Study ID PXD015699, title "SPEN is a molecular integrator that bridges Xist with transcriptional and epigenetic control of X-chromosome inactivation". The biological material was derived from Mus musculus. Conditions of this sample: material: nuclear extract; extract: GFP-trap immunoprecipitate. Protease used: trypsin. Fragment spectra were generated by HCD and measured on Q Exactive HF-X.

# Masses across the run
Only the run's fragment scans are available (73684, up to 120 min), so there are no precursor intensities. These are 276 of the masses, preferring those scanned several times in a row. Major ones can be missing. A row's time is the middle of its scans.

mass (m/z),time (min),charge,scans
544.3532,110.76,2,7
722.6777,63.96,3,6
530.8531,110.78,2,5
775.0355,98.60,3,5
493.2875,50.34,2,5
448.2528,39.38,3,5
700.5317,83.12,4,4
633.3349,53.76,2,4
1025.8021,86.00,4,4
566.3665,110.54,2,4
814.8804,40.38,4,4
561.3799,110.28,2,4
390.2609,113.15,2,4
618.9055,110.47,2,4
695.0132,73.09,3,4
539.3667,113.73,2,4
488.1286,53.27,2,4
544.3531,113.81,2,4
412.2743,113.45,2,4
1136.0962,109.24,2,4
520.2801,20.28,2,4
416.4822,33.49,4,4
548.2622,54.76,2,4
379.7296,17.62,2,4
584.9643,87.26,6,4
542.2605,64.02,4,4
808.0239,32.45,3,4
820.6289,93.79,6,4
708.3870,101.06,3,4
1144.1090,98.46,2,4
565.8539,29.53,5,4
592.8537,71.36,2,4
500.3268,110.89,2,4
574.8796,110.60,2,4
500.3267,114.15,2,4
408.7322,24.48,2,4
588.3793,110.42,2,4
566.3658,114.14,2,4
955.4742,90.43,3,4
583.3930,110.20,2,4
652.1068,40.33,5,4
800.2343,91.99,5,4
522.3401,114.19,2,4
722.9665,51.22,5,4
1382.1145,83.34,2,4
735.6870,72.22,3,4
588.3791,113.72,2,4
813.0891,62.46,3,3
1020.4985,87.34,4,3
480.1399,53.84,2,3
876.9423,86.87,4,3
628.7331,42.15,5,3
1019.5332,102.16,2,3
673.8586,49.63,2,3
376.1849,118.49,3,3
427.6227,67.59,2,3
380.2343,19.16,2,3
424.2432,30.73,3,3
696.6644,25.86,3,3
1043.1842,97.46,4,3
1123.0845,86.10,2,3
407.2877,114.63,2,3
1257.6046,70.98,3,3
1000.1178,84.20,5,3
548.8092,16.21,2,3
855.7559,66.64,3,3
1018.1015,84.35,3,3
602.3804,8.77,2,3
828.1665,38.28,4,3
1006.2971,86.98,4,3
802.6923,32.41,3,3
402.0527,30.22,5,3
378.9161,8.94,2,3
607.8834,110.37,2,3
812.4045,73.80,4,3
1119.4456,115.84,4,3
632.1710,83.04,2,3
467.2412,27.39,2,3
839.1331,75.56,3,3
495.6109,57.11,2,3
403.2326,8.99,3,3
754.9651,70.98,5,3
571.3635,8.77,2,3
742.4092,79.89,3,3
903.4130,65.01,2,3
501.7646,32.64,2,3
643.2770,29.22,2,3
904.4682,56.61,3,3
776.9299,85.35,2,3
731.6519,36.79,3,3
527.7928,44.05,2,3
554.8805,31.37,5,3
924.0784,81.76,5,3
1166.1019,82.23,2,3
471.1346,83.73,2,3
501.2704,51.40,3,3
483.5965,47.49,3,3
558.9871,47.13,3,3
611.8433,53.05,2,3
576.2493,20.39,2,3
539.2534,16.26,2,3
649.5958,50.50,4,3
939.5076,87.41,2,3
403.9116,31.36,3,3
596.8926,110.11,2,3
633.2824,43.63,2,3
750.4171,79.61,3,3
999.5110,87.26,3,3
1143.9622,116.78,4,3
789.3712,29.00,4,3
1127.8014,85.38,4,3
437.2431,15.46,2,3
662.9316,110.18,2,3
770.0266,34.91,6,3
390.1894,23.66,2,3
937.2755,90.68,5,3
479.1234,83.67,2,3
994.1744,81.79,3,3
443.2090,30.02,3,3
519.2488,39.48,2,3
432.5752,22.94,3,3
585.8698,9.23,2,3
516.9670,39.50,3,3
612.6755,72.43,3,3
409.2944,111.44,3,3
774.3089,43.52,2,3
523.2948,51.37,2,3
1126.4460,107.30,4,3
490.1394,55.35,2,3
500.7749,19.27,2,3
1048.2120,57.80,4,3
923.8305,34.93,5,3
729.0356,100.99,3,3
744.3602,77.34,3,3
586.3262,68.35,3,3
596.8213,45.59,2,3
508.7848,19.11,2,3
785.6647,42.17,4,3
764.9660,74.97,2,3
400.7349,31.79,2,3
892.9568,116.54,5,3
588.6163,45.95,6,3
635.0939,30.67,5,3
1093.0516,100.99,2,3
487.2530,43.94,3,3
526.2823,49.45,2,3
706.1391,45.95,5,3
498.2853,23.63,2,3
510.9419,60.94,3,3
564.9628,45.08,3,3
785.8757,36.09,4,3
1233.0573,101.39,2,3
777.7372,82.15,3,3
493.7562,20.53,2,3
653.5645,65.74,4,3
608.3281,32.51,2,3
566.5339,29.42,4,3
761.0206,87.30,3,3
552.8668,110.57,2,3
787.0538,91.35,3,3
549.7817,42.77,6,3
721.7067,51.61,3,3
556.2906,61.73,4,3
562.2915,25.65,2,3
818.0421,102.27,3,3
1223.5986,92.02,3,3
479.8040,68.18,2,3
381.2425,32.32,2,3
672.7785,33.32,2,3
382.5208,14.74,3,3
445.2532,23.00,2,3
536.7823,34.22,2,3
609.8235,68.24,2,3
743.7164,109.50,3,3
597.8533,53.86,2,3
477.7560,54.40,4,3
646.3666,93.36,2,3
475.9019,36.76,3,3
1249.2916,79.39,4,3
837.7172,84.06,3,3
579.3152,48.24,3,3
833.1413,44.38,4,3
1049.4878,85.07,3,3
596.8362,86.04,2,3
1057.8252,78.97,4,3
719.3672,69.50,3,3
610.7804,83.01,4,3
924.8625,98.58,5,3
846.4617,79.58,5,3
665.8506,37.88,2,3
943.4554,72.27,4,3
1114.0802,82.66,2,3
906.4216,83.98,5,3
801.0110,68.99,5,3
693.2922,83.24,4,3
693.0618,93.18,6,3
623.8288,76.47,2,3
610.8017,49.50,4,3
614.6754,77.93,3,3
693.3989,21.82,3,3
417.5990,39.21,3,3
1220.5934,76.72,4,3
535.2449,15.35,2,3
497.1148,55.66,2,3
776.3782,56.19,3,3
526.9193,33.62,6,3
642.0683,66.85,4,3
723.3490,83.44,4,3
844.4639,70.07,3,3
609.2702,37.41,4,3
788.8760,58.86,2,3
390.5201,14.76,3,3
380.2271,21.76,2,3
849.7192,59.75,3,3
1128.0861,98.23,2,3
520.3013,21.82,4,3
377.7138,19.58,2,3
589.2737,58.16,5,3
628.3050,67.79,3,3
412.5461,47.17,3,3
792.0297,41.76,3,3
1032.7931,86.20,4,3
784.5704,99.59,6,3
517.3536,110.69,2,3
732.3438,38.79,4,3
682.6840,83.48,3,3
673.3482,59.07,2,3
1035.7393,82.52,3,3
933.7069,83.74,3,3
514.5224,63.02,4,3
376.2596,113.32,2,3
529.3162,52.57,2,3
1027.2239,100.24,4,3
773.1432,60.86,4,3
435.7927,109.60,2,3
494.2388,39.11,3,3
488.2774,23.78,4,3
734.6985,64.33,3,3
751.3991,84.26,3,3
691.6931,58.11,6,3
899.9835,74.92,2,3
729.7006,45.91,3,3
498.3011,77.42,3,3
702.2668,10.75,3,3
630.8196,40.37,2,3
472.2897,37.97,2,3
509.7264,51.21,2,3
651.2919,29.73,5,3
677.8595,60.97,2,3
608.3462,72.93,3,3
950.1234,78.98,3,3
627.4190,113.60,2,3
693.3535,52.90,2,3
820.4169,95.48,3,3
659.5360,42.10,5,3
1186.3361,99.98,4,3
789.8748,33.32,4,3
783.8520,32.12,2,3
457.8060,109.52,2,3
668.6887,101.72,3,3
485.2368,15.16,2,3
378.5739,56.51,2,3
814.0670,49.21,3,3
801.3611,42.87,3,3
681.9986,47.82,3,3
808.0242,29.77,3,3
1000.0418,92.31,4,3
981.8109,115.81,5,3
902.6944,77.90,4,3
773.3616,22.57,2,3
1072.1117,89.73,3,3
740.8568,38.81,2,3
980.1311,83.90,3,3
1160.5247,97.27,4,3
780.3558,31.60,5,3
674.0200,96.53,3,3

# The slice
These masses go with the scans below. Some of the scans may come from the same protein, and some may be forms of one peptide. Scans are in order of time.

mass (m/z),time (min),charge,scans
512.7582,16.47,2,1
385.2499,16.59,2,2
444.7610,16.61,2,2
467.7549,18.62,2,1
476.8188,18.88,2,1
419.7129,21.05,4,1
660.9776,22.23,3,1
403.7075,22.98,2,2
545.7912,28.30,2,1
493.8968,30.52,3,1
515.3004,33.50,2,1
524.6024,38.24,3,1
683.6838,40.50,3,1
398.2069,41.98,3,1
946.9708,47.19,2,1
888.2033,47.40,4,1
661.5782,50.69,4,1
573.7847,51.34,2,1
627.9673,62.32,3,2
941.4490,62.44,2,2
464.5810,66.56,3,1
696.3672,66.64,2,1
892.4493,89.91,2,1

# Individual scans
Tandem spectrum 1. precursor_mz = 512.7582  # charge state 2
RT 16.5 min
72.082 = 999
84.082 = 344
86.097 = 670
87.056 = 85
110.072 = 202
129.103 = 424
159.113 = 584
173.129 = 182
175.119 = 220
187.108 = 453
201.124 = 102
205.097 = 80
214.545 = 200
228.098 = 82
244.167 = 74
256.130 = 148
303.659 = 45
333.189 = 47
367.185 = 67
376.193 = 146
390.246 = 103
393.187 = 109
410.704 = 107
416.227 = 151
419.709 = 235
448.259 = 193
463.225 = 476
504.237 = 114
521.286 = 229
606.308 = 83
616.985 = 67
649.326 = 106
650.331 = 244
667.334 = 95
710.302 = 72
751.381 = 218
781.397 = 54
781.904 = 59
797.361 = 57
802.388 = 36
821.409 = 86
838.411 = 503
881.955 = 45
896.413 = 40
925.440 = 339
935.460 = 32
Best hit: VSSTEMSRK [firm, 99%]
Source protein: Protein MCM10 homolog (Mcm10, Q0VBD2)
Explained peaks: 72.082 = imm(V), 159.113 = a2+, 838.411 = y7+, 463.225 = y8++, 187.108 = b2+, 129.103 = y1-H2O+, 84.082 = imm(K-NH3), 925.440 = y8+, 650.331 = y5+, 419.709 = y7++, 521.286 = y4+, 751.381 = y6+, 256.130 = b3-H2O+, 376.193 = y6++, 504.237 = b5+, 410.704 = y7-H2O++, 390.246 = y3+, 367.185 = y6-H2O++

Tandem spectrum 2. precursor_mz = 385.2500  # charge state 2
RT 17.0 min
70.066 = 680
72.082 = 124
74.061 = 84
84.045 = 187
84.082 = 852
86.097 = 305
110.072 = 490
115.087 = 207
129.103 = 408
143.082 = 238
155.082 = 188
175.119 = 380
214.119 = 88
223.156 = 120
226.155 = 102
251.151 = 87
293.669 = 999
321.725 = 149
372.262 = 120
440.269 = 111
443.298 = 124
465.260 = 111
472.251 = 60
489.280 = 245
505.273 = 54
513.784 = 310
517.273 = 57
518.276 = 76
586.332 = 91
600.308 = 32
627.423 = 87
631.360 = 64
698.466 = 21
Best hit: AAAIAPKK [firm, 99%]
Source protein: Protein MCM10 homolog (Mcm10, Q0VBD2)
Explained peaks: 84.082 = imm(K-NH3), 70.066 = imm(P), 129.103 = y1-H2O+, 86.097 = imm(L/I), 143.082 = b2+, 115.087 = a2+, 443.298 = y4+, 372.262 = y3+, 214.119 = b3+, 627.423 = y6+

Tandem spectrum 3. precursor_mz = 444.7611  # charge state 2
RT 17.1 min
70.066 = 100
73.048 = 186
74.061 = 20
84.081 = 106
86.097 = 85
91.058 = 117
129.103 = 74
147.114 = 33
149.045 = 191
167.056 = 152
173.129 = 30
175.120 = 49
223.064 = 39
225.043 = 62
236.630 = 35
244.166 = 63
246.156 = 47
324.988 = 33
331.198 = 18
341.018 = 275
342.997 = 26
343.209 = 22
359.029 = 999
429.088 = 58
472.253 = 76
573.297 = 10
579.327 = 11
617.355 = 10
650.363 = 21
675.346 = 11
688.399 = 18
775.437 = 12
Best hit: LSAAAEAKK [good, 90%]
Source protein: Protein MCM10 homolog (Mcm10, Q0VBD2)
Explained peaks: 84.081 = imm(K-NH3), 86.097 = imm(L/I), 129.103 = y1-H2O+, 244.166 = a3+, 147.114 = y1+, 173.129 = a2+, 688.399 = y7+, 775.437 = y8+, 617.355 = y6+

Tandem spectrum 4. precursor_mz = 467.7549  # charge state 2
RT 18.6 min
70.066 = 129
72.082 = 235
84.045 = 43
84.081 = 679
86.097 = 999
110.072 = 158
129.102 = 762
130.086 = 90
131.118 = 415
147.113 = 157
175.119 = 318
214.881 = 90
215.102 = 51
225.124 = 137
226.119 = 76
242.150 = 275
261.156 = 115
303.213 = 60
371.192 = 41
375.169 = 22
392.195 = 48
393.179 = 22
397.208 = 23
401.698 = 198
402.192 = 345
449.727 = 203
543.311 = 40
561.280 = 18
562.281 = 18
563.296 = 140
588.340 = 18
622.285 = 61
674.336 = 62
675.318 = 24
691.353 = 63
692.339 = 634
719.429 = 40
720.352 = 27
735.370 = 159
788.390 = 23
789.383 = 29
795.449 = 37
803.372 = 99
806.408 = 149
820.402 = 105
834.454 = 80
Best hit: KALETMNK [firm, 99%]
Source protein: Myelin expression factor 2 (Myef2, Q8C854)
Explained peaks: 86.097 = imm(L/I), 129.102 = y1-H2O+, 84.081 = imm(K-NH3), 735.370 = y6+, 147.113 = y1+, 806.408 = y7+, 261.156 = y2+, 130.086 = y1-NH3+, 622.285 = y5+, 392.195 = y3+, 84.045 = imm(E-H2O), 543.311 = b5+, 789.383 = y7-NH3+, 788.390 = b7+, 375.169 = y3-NH3+

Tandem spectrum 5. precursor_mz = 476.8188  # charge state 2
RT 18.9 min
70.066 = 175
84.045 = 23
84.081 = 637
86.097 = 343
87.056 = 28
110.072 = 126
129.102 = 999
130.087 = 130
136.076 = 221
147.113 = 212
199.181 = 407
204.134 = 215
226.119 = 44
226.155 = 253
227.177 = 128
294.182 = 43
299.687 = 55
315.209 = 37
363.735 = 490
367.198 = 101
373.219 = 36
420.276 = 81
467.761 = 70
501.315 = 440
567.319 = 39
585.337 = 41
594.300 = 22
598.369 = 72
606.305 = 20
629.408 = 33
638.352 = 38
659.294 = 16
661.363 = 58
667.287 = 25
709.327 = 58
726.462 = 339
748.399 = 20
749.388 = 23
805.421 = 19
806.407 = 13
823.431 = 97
Best hit: ILPKPTRK [good, 90%]
Source protein: Small ribosomal subunit protein eS7 (Rps7, P62082)
Explained peaks: 129.102 = y1-H2O+, 84.081 = imm(K-NH3), 363.735 = y6++, 501.315 = y4+, 199.181 = a2+, 86.097 = imm(L/I), 726.462 = y6+, 226.155 = internal PK, 147.113 = y1+, 70.066 = imm(P), 130.087 = y1-NH3+, 227.177 = b2+, 420.276 = y7++, 315.209 = y5++, 629.408 = y5+
Probable co-eluting peptide: KGQASLYGK (2+), giving 204.134 = y2+, 367.198 = y3+, 585.337 = b6+, 638.352 = y6+, 748.399 = b7+, 805.421 = b8+, 823.431 = y8+

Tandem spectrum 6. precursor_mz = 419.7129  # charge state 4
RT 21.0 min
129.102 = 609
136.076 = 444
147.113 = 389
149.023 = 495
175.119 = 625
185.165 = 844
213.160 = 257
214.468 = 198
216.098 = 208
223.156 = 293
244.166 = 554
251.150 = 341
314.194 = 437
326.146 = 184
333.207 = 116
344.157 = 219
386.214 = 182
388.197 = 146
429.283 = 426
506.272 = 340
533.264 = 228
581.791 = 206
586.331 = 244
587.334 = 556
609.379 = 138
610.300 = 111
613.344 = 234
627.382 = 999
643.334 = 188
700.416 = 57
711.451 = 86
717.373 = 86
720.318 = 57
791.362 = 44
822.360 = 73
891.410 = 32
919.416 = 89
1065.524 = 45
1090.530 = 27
Best hit: AGSQLGPGYQHHAQPK [firm, 99%]
Source protein: Kinesin-like protein KIF23 (Kif23, E9Q5G3)
Explained peaks: 129.102 = y1-H2O+, 244.166 = y2+, 136.076 = imm(Y), 147.113 = y1+, 533.264 = y9++, 344.157 = b4+, 216.098 = b3+, 581.791 = y10++, 326.146 = b4-H2O+, 388.197 = y10+++, 610.300 = y11++, 717.373 = y6+, 720.318 = internal PGYQHH, 1065.524 = y9+

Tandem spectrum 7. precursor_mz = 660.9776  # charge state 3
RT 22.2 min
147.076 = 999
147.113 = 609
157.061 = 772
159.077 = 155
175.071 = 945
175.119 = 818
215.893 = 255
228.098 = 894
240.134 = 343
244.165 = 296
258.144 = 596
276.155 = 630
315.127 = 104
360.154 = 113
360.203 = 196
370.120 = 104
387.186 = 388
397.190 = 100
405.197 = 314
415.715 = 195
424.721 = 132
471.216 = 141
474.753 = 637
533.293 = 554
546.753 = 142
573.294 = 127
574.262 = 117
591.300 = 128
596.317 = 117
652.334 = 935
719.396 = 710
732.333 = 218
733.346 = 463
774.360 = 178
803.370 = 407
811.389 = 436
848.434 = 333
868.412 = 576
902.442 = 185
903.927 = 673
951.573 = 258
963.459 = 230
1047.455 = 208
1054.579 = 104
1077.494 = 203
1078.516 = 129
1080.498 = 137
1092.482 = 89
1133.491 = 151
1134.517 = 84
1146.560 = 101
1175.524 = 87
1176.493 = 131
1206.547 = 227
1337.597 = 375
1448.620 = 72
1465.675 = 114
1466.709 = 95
Best hit: SSANGVKMENDESVKEEK [firm, 99%]
Source protein: Myelin expression factor 2 (Myef2, Q8C854)
Explained peaks: 147.076 = a2+, 175.071 = b2+, 228.098 = b3-H2O+, 157.061 = b2-H2O+, 719.396 = y6+, 903.927 = y16++, 276.155 = y2+, 147.113 = y1+, 258.144 = y2-H2O+, 868.412 = y15++, 533.293 = y4+, 733.346 = y12++, 811.389 = y14++, 387.186 = y3-H2O+, 1337.597 = y11+, 848.434 = y7+, 405.197 = y3+, 963.459 = y8+, 1206.547 = y10+, 1077.494 = y9+, 360.203 = y6++, 415.715 = y7-H2O++, 774.360 = y13-NH3++, 159.077 = internal SA, 1133.491 = b11+, 424.721 = y7++, 1465.675 = y12+, 360.154 = b4+, 1448.620 = b14+

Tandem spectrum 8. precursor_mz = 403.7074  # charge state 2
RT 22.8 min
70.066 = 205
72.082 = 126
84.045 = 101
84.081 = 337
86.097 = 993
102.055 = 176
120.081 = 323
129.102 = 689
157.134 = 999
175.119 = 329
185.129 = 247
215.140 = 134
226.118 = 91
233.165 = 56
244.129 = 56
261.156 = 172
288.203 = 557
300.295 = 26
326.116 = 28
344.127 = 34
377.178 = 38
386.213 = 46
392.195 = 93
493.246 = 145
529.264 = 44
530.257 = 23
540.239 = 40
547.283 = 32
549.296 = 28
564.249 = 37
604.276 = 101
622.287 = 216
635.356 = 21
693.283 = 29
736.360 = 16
Compared with scan 4, the neutral mass is about 128.10 Da lighter. The peaks in common include scan 4's y2+, y3+ and y5+.
Best hit: ALETMNK [good, 95%]
Source protein: Myelin expression factor 2 (Myef2, Q8C854)
Explained peaks: 157.134 = a2+, 86.097 = imm(L/I), 129.102 = y1-H2O+, 84.081 = imm(K-NH3), 185.129 = b2+, 622.287 = y5+, 102.055 = imm(E), 261.156 = y2+, 493.246 = y4+, 604.276 = y5-H2O+, 84.045 = imm(E-H2O), 392.195 = y3+, 244.129 = y2-NH3+

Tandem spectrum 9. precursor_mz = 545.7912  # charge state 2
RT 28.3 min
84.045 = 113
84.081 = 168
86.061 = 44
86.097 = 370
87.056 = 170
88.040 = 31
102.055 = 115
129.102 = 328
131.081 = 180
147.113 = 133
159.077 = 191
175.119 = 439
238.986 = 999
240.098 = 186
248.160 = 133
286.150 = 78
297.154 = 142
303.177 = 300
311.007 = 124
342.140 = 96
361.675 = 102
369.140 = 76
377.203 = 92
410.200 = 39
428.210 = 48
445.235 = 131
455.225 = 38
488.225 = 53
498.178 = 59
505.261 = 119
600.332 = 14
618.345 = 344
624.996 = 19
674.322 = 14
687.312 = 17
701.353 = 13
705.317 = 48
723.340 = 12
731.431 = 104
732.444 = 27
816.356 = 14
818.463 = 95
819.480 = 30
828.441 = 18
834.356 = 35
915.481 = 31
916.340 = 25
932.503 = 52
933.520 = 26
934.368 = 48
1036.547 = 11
Best hit: GTNSIIQETK [firm, 99%]
Source protein: Protein MCM10 homolog (Mcm10, Q0VBD2)
Explained peaks: 86.097 = imm(L/I), 618.345 = y5+, 129.102 = y1-H2O+, 159.077 = b2+, 131.081 = a2+, 87.056 = imm(N), 84.081 = imm(K-NH3), 147.113 = y1+, 248.160 = y2+, 505.261 = y4+, 102.055 = imm(E), 84.045 = imm(E-H2O), 731.431 = y6+, 342.140 = b4-H2O+, 818.463 = y7+, 377.203 = y3+, 932.503 = y8+, 455.225 = b5-H2O+, 915.481 = y8-NH3+, 600.332 = y5-H2O+

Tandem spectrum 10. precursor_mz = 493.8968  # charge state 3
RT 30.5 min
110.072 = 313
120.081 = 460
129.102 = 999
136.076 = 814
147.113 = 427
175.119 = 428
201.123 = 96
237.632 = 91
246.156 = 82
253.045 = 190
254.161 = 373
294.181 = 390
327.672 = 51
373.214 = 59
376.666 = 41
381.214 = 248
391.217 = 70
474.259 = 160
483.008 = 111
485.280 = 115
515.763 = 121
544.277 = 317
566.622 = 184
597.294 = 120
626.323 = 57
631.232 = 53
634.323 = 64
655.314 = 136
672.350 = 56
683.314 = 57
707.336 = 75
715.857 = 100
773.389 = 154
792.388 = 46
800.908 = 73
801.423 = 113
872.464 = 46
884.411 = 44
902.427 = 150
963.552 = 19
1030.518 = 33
Best hit: NGDYKETQYSFK [firm, 99%]
Source protein: Kinesin-like protein KIF23 (Kif23, E9Q5G3)
Explained peaks: 129.102 = y1-H2O+, 136.076 = imm(Y), 120.081 = imm(F), 147.113 = y1+, 294.181 = y2+, 544.277 = y4+, 381.214 = y3+, 773.389 = y6+, 902.427 = y7+, 655.314 = y5-NH3+, 515.763 = y8++, 597.294 = y9++, 683.314 = y11++, 884.411 = y7-H2O+, 1030.518 = y8+

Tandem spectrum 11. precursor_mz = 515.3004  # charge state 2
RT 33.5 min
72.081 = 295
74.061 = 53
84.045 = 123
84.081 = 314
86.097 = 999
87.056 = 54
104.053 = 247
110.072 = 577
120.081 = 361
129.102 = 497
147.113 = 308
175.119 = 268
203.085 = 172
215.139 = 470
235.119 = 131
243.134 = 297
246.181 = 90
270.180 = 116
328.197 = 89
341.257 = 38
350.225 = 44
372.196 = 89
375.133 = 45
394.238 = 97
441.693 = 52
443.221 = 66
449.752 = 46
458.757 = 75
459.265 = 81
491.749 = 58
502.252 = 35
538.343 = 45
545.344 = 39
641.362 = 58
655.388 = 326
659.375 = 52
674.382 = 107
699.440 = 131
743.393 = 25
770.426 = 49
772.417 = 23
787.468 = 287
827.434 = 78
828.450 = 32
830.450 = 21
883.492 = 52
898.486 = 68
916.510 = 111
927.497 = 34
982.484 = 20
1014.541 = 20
Best hit: LEIERLEK [firm, 99%]
Source protein: Kinesin-like protein KIF23 (Kif23, E9Q5G3)
Explained peaks: 86.097 = imm(L/I), 129.102 = y1-H2O+, 215.139 = a2+, 84.081 = imm(K-NH3), 147.113 = y1+, 243.134 = b2+, 787.468 = y6+, 84.045 = imm(E-H2O), 916.510 = y7+, 674.382 = y5+, 394.238 = y6++, 458.757 = y7++, 641.362 = b5+, 883.492 = b7+, 449.752 = y7-H2O++, 545.344 = y4+

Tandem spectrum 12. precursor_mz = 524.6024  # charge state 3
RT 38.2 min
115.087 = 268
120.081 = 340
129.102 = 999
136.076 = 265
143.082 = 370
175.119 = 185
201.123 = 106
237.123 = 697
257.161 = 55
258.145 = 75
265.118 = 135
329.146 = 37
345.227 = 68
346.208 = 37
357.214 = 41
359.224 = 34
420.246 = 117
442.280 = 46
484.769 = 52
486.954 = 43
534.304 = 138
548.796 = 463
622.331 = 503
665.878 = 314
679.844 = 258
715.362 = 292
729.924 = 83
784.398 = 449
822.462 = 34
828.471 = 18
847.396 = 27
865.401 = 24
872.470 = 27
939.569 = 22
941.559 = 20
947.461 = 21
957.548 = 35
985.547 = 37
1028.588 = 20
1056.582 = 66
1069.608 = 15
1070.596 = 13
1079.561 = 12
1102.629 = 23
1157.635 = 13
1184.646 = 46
Best hit: AAADFGAEGSPRPLGR [firm, 99%]
Source protein: Suppressor APC domain-containing protein 2 (Sapcd2, Q9D818)
Explained peaks: 622.331 = y12++, 548.796 = y11++, 143.082 = b2+, 120.081 = imm(F), 715.362 = y14++, 115.087 = a2+, 679.844 = y13++, 175.119 = y1+, 420.246 = y8++, 345.227 = y3+, 484.769 = y9++, 442.280 = y4+, 329.146 = b4+, 822.462 = y8-NH3+, 1079.561 = y11-NH3+

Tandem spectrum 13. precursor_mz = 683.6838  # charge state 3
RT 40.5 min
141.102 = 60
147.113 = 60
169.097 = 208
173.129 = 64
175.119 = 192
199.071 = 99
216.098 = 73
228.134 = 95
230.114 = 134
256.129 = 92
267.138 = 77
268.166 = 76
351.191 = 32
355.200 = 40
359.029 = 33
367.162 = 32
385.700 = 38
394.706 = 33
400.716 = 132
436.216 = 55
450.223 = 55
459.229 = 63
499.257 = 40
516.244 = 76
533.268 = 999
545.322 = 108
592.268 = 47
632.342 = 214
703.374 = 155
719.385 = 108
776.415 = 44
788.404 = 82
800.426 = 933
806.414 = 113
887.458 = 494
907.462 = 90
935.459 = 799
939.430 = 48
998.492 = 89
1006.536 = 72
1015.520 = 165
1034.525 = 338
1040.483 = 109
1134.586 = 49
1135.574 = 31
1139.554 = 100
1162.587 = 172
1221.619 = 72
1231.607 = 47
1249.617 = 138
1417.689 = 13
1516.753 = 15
Best hit: RFLQSSSEVQSPAVPSSSR [firm, 99%]
Source protein: Protein MCM10 homolog (Mcm10, Q0VBD2)
Explained peaks: 533.268 = y5+, 800.426 = y8+, 935.459 = b8+, 887.458 = y9+, 1034.525 = b9+, 169.097 = internal PA, 175.119 = y1+, 1162.587 = b10+, 1015.520 = y10+, 703.374 = y7+, 1249.617 = b11+, 400.716 = y8++, 806.414 = b7+, 719.385 = b6+, 545.322 = b4+, 228.134 = internal VQ, 256.129 = internal SPA, 907.462 = a8+, 998.492 = y10-NH3+, 788.404 = b7-H2O+, 267.138 = y5++, 268.166 = internal PAV, 516.244 = y5-NH3+, 216.098 = internal QS, 1221.619 = a11+, 1006.536 = a9+, 459.229 = b8-H2O++, 141.102 = internal PA-CO, 436.216 = y4+, 1134.586 = a10+, 1231.607 = b11-H2O+, 499.257 = y10-H2O++, 355.200 = internal SPAV, 394.706 = b7-H2O++, 351.191 = b6-H2O++

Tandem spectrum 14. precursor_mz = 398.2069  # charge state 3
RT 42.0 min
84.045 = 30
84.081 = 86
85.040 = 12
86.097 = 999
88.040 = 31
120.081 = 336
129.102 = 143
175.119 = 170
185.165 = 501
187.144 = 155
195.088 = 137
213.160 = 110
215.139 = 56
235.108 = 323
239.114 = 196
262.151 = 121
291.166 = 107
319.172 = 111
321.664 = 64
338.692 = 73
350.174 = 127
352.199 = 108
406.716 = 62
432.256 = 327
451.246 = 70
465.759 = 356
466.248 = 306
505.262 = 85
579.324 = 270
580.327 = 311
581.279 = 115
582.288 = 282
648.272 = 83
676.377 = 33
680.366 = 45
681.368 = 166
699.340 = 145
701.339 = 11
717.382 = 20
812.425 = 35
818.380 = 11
Best hit: DFGRGDIGLSR [firm, 99%]
Source protein: Myelin expression factor 2 (Myef2, Q8C854)
Explained peaks: 86.097 = imm(L/I), 465.759 = y9++, 120.081 = imm(F), 432.256 = y4+, 235.108 = a2+, 175.119 = y1+, 262.151 = y2+, 648.272 = b6+, 88.040 = a1+, 717.382 = y7+, 818.380 = b8+

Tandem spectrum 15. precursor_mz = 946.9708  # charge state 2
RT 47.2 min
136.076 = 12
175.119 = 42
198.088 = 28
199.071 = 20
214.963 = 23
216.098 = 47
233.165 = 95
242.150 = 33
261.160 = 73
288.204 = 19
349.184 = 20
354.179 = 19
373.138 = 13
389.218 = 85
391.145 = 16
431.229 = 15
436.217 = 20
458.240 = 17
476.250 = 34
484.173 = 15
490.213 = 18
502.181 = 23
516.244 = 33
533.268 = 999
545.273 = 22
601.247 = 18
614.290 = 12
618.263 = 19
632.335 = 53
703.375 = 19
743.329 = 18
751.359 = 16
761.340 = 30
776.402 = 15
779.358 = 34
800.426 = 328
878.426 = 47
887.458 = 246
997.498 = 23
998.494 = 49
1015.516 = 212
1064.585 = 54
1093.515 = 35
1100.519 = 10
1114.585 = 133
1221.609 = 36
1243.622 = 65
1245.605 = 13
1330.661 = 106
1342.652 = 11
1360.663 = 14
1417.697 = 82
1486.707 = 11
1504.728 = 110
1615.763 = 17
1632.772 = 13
Compared with scan 13, this peptide measures about 156.10 Da lighter. Recurring here: that scan's y1+, y4+, y5+, y7+, y8+, y9+ and y10+. Moved by the same mass: scan 13's b4+ to 389.218 (b3+ here), b8+ to 779.358 (b7+ here), b9+ to 878.426 (b8+ here), b11+ to 1093.515 (b10+ here).
Best hit: FLQSSSEVQSPAVPSSSR [firm, 99%]
Source protein: Protein MCM10 homolog (Mcm10, Q0VBD2)
Explained peaks: 533.268 = y5+, 800.426 = y8+, 887.458 = y9+, 1015.516 = y10+, 1114.585 = y11+, 1504.728 = y15+, 1330.661 = y13+, 233.165 = a2+, 389.218 = b3+, 1417.697 = y14+, 261.160 = b2+, 1243.622 = y12+, 632.335 = y6+, 998.494 = y10-NH3+, 216.098 = internal QS, 878.426 = b8+, 175.119 = y1+, 1093.515 = b10+, 779.358 = b7+, 476.250 = b4+, 242.150 = internal LQ, 516.244 = y5-NH3+, 761.340 = b7-H2O+, 198.088 = internal QS-H2O, 997.498 = y10-H2O+, 545.273 = b5-H2O+, 349.184 = y3+, 436.217 = y4+, 703.375 = y7+, 1615.763 = y16-NH3+, 458.240 = b4-H2O+, 391.145 = internal SSSE, 751.359 = a7+, 1360.663 = b13+, 1632.772 = y16+, 1342.652 = b13-H2O+, 1486.707 = y15-H2O+

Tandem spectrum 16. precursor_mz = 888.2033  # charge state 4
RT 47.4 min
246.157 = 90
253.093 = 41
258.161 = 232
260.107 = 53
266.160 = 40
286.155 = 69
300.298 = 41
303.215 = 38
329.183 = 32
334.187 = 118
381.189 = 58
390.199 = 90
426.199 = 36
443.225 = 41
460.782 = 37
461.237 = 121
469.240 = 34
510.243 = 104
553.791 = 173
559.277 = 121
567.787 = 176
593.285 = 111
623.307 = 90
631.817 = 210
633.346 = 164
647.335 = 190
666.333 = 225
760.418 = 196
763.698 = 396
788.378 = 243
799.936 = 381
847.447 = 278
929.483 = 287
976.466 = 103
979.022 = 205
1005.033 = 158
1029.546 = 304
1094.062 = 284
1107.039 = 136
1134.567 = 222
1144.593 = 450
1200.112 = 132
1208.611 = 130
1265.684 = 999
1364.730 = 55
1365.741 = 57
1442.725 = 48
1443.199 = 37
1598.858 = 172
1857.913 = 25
Best hit: WVDHKPASNVQTETVMQPHVPHAITVSVANEK [good, 90%]
Source protein: Kinesin-like protein KIF23 (Kif23, E9Q5G3)
Explained peaks: 1265.684 = y12+, 1144.593 = y21++, 799.936 = y15++, 1029.546 = y19++, 929.483 = y17++, 1094.062 = y20++, 847.447 = y8+, 788.378 = b14-H2O++, 258.161 = a2+, 666.333 = b5+, 1134.567 = b10+, 631.817 = b11++, 979.022 = y18++, 647.335 = y6+, 567.787 = b10++, 1598.858 = y15+, 633.346 = y12++, 1200.112 = y22-NH3++, 1208.611 = y22++, 461.237 = y4+, 559.277 = b10-NH3++, 334.187 = internal PHV, 976.466 = b17++, 390.199 = y3+, 623.307 = b11-NH3++, 286.155 = b2+, 381.189 = internal DHK, 260.107 = internal MQ, 1442.725 = y27++, 253.093 = internal DH, 443.225 = y4-H2O+, 266.160 = internal HK, 469.240 = internal PASNV, 329.183 = internal VQT

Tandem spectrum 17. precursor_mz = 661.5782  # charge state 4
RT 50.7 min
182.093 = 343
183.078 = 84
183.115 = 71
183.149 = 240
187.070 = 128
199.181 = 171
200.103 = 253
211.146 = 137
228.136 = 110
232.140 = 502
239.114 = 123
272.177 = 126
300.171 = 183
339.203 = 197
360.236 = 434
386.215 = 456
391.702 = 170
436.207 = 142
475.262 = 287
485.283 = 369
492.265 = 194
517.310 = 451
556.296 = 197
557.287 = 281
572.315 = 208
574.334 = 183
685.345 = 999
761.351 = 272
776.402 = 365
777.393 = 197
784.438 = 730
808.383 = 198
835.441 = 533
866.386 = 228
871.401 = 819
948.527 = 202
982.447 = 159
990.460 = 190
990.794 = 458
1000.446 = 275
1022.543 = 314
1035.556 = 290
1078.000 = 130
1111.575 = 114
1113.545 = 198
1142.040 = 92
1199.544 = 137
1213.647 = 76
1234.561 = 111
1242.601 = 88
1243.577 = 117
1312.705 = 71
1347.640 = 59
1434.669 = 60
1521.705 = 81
Best hit: MRTPAQPLQVSSSFLEPNHSSSSR [good, 90%]
Source protein: Protein MCM10 homolog (Mcm10, Q0VBD2)
Explained peaks: 685.345 = b6+, 871.401 = y8+, 557.287 = b5+, 1000.446 = y9+, 761.351 = y14++, 866.386 = y16-NH3++, 1113.545 = y10+, 339.203 = internal QPL, 391.702 = b7++, 982.447 = y9-H2O+, 436.207 = y4+, 1243.577 = y11-NH3+, 1242.601 = y11-H2O+, 1521.705 = y14+, 1434.669 = y13+, 1347.640 = y12+

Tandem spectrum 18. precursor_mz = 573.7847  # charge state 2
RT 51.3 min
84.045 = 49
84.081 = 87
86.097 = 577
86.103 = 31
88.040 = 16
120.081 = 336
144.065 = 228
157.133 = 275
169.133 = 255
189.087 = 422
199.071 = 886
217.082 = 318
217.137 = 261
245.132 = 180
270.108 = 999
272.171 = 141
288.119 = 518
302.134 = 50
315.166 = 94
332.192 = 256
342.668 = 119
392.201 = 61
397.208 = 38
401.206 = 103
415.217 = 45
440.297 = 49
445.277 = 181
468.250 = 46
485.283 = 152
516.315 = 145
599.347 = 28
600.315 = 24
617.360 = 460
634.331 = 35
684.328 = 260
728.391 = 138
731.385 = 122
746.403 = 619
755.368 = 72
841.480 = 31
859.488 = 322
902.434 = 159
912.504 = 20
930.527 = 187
Best hit: LMFAPADEPR [firm, 99%]
Source protein: Suppressor APC domain-containing protein 2 (Sapcd2, Q9D818)
Explained peaks: 86.097 = imm(L/I), 120.081 = imm(F), 217.137 = a2+, 684.328 = y6+, 245.132 = b2+, 902.434 = y8+, 272.171 = y2+, 342.668 = y6++, 755.368 = y7+, 392.201 = b3+, 84.045 = imm(E-H2O), 88.040 = imm(D)
Probable co-eluting peptide: DTALETALNAK (2+), giving 217.082 = b2+, 288.119 = b3+, 332.192 = y3+, 445.277 = y4+, 516.315 = y5+, 617.360 = y6+, 746.403 = y7+, 859.488 = y8+, 930.527 = y9+

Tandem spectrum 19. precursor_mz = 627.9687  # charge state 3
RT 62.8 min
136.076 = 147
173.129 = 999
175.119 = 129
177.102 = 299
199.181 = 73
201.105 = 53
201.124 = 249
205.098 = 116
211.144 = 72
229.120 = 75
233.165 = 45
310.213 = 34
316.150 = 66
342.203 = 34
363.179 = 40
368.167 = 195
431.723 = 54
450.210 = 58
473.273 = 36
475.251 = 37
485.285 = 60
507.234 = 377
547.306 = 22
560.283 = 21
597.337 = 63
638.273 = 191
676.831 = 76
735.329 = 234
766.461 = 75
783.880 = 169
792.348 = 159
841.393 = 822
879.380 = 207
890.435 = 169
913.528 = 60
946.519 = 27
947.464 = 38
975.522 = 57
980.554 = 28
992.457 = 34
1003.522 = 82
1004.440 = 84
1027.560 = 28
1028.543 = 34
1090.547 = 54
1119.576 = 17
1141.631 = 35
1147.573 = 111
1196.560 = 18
Best hit: SIDVDRGFLSGPMGSGMR [firm, 99%]
Source protein: Myelin expression factor 2 (Myef2, Q8C854)
Explained peaks: 173.129 = a2+, 841.393 = y16++, 507.234 = y5+, 177.102 = internal GF-CO, 201.124 = b2+, 735.329 = y7+, 879.380 = y9+, 368.167 = y7++, 638.273 = y6+, 890.435 = b8+, 783.880 = y15++, 792.348 = y8+, 175.119 = y1+, 205.098 = internal GF, 1147.573 = b11+, 1003.522 = b9+, 676.831 = y13++, 316.150 = b3+, 450.210 = y4+, 975.522 = a9+, 1090.547 = b10+, 363.179 = y3+, 992.457 = y10+, 1196.560 = y12+, 1119.576 = a11+
Probable co-eluting peptide: LDLFANVVHVK (2+), giving 229.120 = b2+, 342.203 = b3+, 766.461 = y7+, 913.528 = y8+, 1141.631 = y10+

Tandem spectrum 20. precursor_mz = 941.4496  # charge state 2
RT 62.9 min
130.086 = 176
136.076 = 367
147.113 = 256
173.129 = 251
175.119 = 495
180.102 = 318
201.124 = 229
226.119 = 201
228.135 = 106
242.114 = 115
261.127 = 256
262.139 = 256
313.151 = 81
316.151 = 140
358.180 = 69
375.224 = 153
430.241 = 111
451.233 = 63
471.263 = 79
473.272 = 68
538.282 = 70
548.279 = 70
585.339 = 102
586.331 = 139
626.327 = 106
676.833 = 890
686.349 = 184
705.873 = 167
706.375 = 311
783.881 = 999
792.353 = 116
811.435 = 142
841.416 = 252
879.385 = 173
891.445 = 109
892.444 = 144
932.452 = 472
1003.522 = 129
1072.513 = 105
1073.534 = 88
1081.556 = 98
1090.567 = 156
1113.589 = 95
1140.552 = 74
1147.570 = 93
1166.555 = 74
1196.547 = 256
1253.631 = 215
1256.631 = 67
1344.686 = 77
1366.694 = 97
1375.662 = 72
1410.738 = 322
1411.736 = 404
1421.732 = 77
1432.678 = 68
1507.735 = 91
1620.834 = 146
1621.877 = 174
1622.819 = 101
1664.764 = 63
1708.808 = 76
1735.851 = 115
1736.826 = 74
The same neutral mass as scan 19, at another charge and at about the same time. The peaks in common include scan 19's b10+, b11+, y1+, y8+, y9+, y12+, y13++ and y15++.
Best hit: SIDVDRGFLSGPMGSGMR [firm, 99%]
Source protein: Myelin expression factor 2 (Myef2, Q8C854)
Explained peaks: 783.881 = y15++, 676.833 = y13++, 175.119 = y1+, 932.452 = prec-H2O++, 1196.547 = y12+, 173.129 = a2+, 201.124 = b2+, 686.349 = b6+, 879.385 = y9+, 1090.567 = b10+, 316.151 = b3+, 1003.522 = b9+, 792.353 = y8+, 242.114 = internal SGP, 1147.570 = b11+, 1073.534 = b10-NH3+, 1375.662 = b13+, 1432.678 = b14+, 1664.764 = y16-NH3+

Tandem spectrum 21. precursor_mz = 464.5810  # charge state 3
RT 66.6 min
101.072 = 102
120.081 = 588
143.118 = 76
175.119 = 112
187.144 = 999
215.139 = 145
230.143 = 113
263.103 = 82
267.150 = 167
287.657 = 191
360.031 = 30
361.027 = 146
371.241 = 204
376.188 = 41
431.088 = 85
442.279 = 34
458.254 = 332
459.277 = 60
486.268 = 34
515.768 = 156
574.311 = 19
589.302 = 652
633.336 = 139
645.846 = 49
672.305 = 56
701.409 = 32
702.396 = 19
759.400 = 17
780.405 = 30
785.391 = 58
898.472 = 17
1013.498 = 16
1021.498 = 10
Best hit: TLFDILDDRQR [firm, 99%]
Source protein: Suppressor APC domain-containing protein 2 (Sapcd2, Q9D818)
Explained peaks: 187.144 = a2+, 589.302 = y9++, 120.081 = imm(F), 458.254 = y7++, 287.657 = y4++, 515.768 = y8++, 215.139 = b2+, 230.143 = y3++, 175.119 = y1+, 101.072 = imm(Q), 263.103 = internal FD, 459.277 = y3+, 785.391 = y6-NH3+, 672.305 = y5-NH3+, 645.846 = y10++, 376.188 = internal LFD, 574.311 = y4+, 898.472 = y7-NH3+, 1013.498 = y8-NH3+

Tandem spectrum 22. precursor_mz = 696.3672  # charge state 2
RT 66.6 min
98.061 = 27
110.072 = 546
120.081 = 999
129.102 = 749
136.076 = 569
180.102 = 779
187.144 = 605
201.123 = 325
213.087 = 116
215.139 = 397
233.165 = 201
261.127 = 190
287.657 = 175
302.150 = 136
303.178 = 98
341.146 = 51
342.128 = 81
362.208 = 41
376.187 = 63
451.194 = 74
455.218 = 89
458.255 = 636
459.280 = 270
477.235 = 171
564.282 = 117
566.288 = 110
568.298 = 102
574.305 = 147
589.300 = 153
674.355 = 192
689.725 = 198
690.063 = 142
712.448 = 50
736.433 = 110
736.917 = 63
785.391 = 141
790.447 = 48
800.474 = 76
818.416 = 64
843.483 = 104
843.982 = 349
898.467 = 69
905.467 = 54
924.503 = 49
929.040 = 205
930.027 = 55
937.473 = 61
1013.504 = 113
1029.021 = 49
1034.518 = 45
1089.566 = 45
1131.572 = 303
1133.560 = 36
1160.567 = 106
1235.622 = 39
The same neutral mass as scan 21, at another charge and at about the same time. Shared peaks include that scan's b2+, y3+, y4+, y7++ and y9++.
Best hit: TLFDILDDRQR [firm, 99%]
Source protein: Suppressor APC domain-containing protein 2 (Sapcd2, Q9D818)
Explained peaks: 120.081 = imm(F), 458.255 = y7++, 187.144 = a2+, 215.139 = b2+, 459.280 = y3+, 477.235 = b4+, 589.300 = y9++, 574.305 = y4+, 785.391 = y6-NH3+, 1013.504 = y8-NH3+, 1160.567 = y9-NH3+, 303.178 = y2+, 898.467 = y7-NH3+, 376.187 = internal LFD, 1089.566 = b9+, 362.208 = b3+

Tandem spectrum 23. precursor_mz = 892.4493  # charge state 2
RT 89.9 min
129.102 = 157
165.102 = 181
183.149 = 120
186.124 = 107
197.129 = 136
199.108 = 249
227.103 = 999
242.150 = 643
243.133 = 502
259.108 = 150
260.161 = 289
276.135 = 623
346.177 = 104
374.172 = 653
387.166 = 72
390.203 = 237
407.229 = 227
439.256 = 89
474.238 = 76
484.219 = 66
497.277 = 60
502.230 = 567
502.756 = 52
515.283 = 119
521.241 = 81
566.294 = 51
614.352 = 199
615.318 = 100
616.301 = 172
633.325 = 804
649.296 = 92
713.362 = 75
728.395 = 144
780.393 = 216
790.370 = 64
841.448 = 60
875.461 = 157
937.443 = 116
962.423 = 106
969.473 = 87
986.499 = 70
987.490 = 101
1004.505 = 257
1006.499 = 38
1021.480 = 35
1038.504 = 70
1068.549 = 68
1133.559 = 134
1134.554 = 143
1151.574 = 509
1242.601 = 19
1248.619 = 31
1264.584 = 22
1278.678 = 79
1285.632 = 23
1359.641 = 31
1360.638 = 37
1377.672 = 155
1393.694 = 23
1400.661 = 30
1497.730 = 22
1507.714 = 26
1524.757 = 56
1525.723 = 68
Best hit: LTGKDVNFEFPEFQL [firm, 99%]
Source protein: Small ribosomal subunit protein eS7 (Rps7, P62082)
Explained peaks: 227.103 = internal PE, 633.325 = y5+, 374.172 = internal EFP, 242.150 = y2-H2O+, 276.135 = internal FQ, 502.230 = internal PEFQ, 1151.574 = b10+, 243.133 = y2-NH3+, 260.161 = y2+, 1004.505 = b9+, 199.108 = internal PE-CO, 390.203 = y3-NH3+, 407.229 = y3+, 780.393 = y6+, 614.352 = b6+, 616.301 = y5-NH3+, 875.461 = b8+, 1377.672 = b12+, 728.395 = b7+, 1134.554 = b10-NH3+, 197.129 = b2-H2O+, 1133.559 = b10-H2O+, 515.283 = b5+, 186.124 = internal GK, 615.318 = y5-H2O+, 521.241 = internal FEFP, 986.499 = b9-H2O+, 497.277 = b5-H2O+, 502.756 = b9++, 1360.638 = b12-NH3+, 1248.619 = b11+, 1507.714 = b13-NH3+

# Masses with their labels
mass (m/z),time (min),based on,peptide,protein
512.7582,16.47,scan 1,VSSTEMSRK,Mcm10
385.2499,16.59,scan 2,AAAIAPKK,Mcm10
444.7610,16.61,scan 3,LSAAAEAKK,Mcm10
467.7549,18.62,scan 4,KALETMNK,Myef2
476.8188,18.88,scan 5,ILPKPTRK,Rps7
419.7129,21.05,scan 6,AGSQLGPGYQHHAQPK,Kif23
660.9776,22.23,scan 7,SSANGVKMENDESVKEEK,Myef2
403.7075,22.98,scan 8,ALETMNK,Myef2
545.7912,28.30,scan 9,GTNSIIQETK,Mcm10
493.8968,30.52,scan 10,NGDYKETQYSFK,Kif23
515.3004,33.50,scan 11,LEIERLEK,Kif23
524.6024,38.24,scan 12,AAADFGAEGSPRPLGR,Sapcd2
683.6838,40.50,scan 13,RFLQSSSEVQSPAVPSSSR,Mcm10
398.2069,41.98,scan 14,DFGRGDIGLSR,Myef2
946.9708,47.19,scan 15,FLQSSSEVQSPAVPSSSR,Mcm10
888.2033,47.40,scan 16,WVDHKPASNVQTETVMQPHVPHAITVSVANEK,Kif23
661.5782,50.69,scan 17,MRTPAQPLQVSSSFLEPNHSSSSR,Mcm10
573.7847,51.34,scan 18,LMFAPADEPR,Sapcd2
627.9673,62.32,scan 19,SIDVDRGFLSGPMGSGMR,Myef2
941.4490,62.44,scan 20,SIDVDRGFLSGPMGSGMR,Myef2
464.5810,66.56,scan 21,TLFDILDDRQR,Sapcd2
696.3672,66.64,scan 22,TLFDILDDRQR,Sapcd2
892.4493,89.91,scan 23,LTGKDVNFEFPEFQL,Rps7

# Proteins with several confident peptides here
- Scans 1, 2, 3, 9, 13, 15 and 17: 7 peptides of Protein MCM10 homolog (Mcm10, Q0VBD2). These scans cover residues 199-222, 276-284, 489-496, 509-518, 595-613 and 663-671 of its 885 residues.
- Scans 4, 7, 8, 14, 19 and 20: 5 peptides of Myelin expression factor 2 (Myef2, Q8C854). These scans cover residues 38-55, 147-154, 407-417 and 489-506 of its 591 residues.
- Scans 5 and 23: 2 peptides of Small ribosomal subunit protein eS7 (Rps7, P62082). These scans cover residues 100-107 and 180-194 of its 194 residues.
- Scans 6, 10, 11 and 16: 4 peptides of Kinesin-like protein KIF23 (Kif23, E9Q5G3). These scans cover residues 65-76, 557-564, 812-843 and 934-949 of its 953 residues.
- Scans 12, 18, 21 and 22: 3 peptides of Suppressor APC domain-containing protein 2 (Sapcd2, Q9D818). These scans cover residues 34-44, 122-131 and 274-289 of its 391 residues.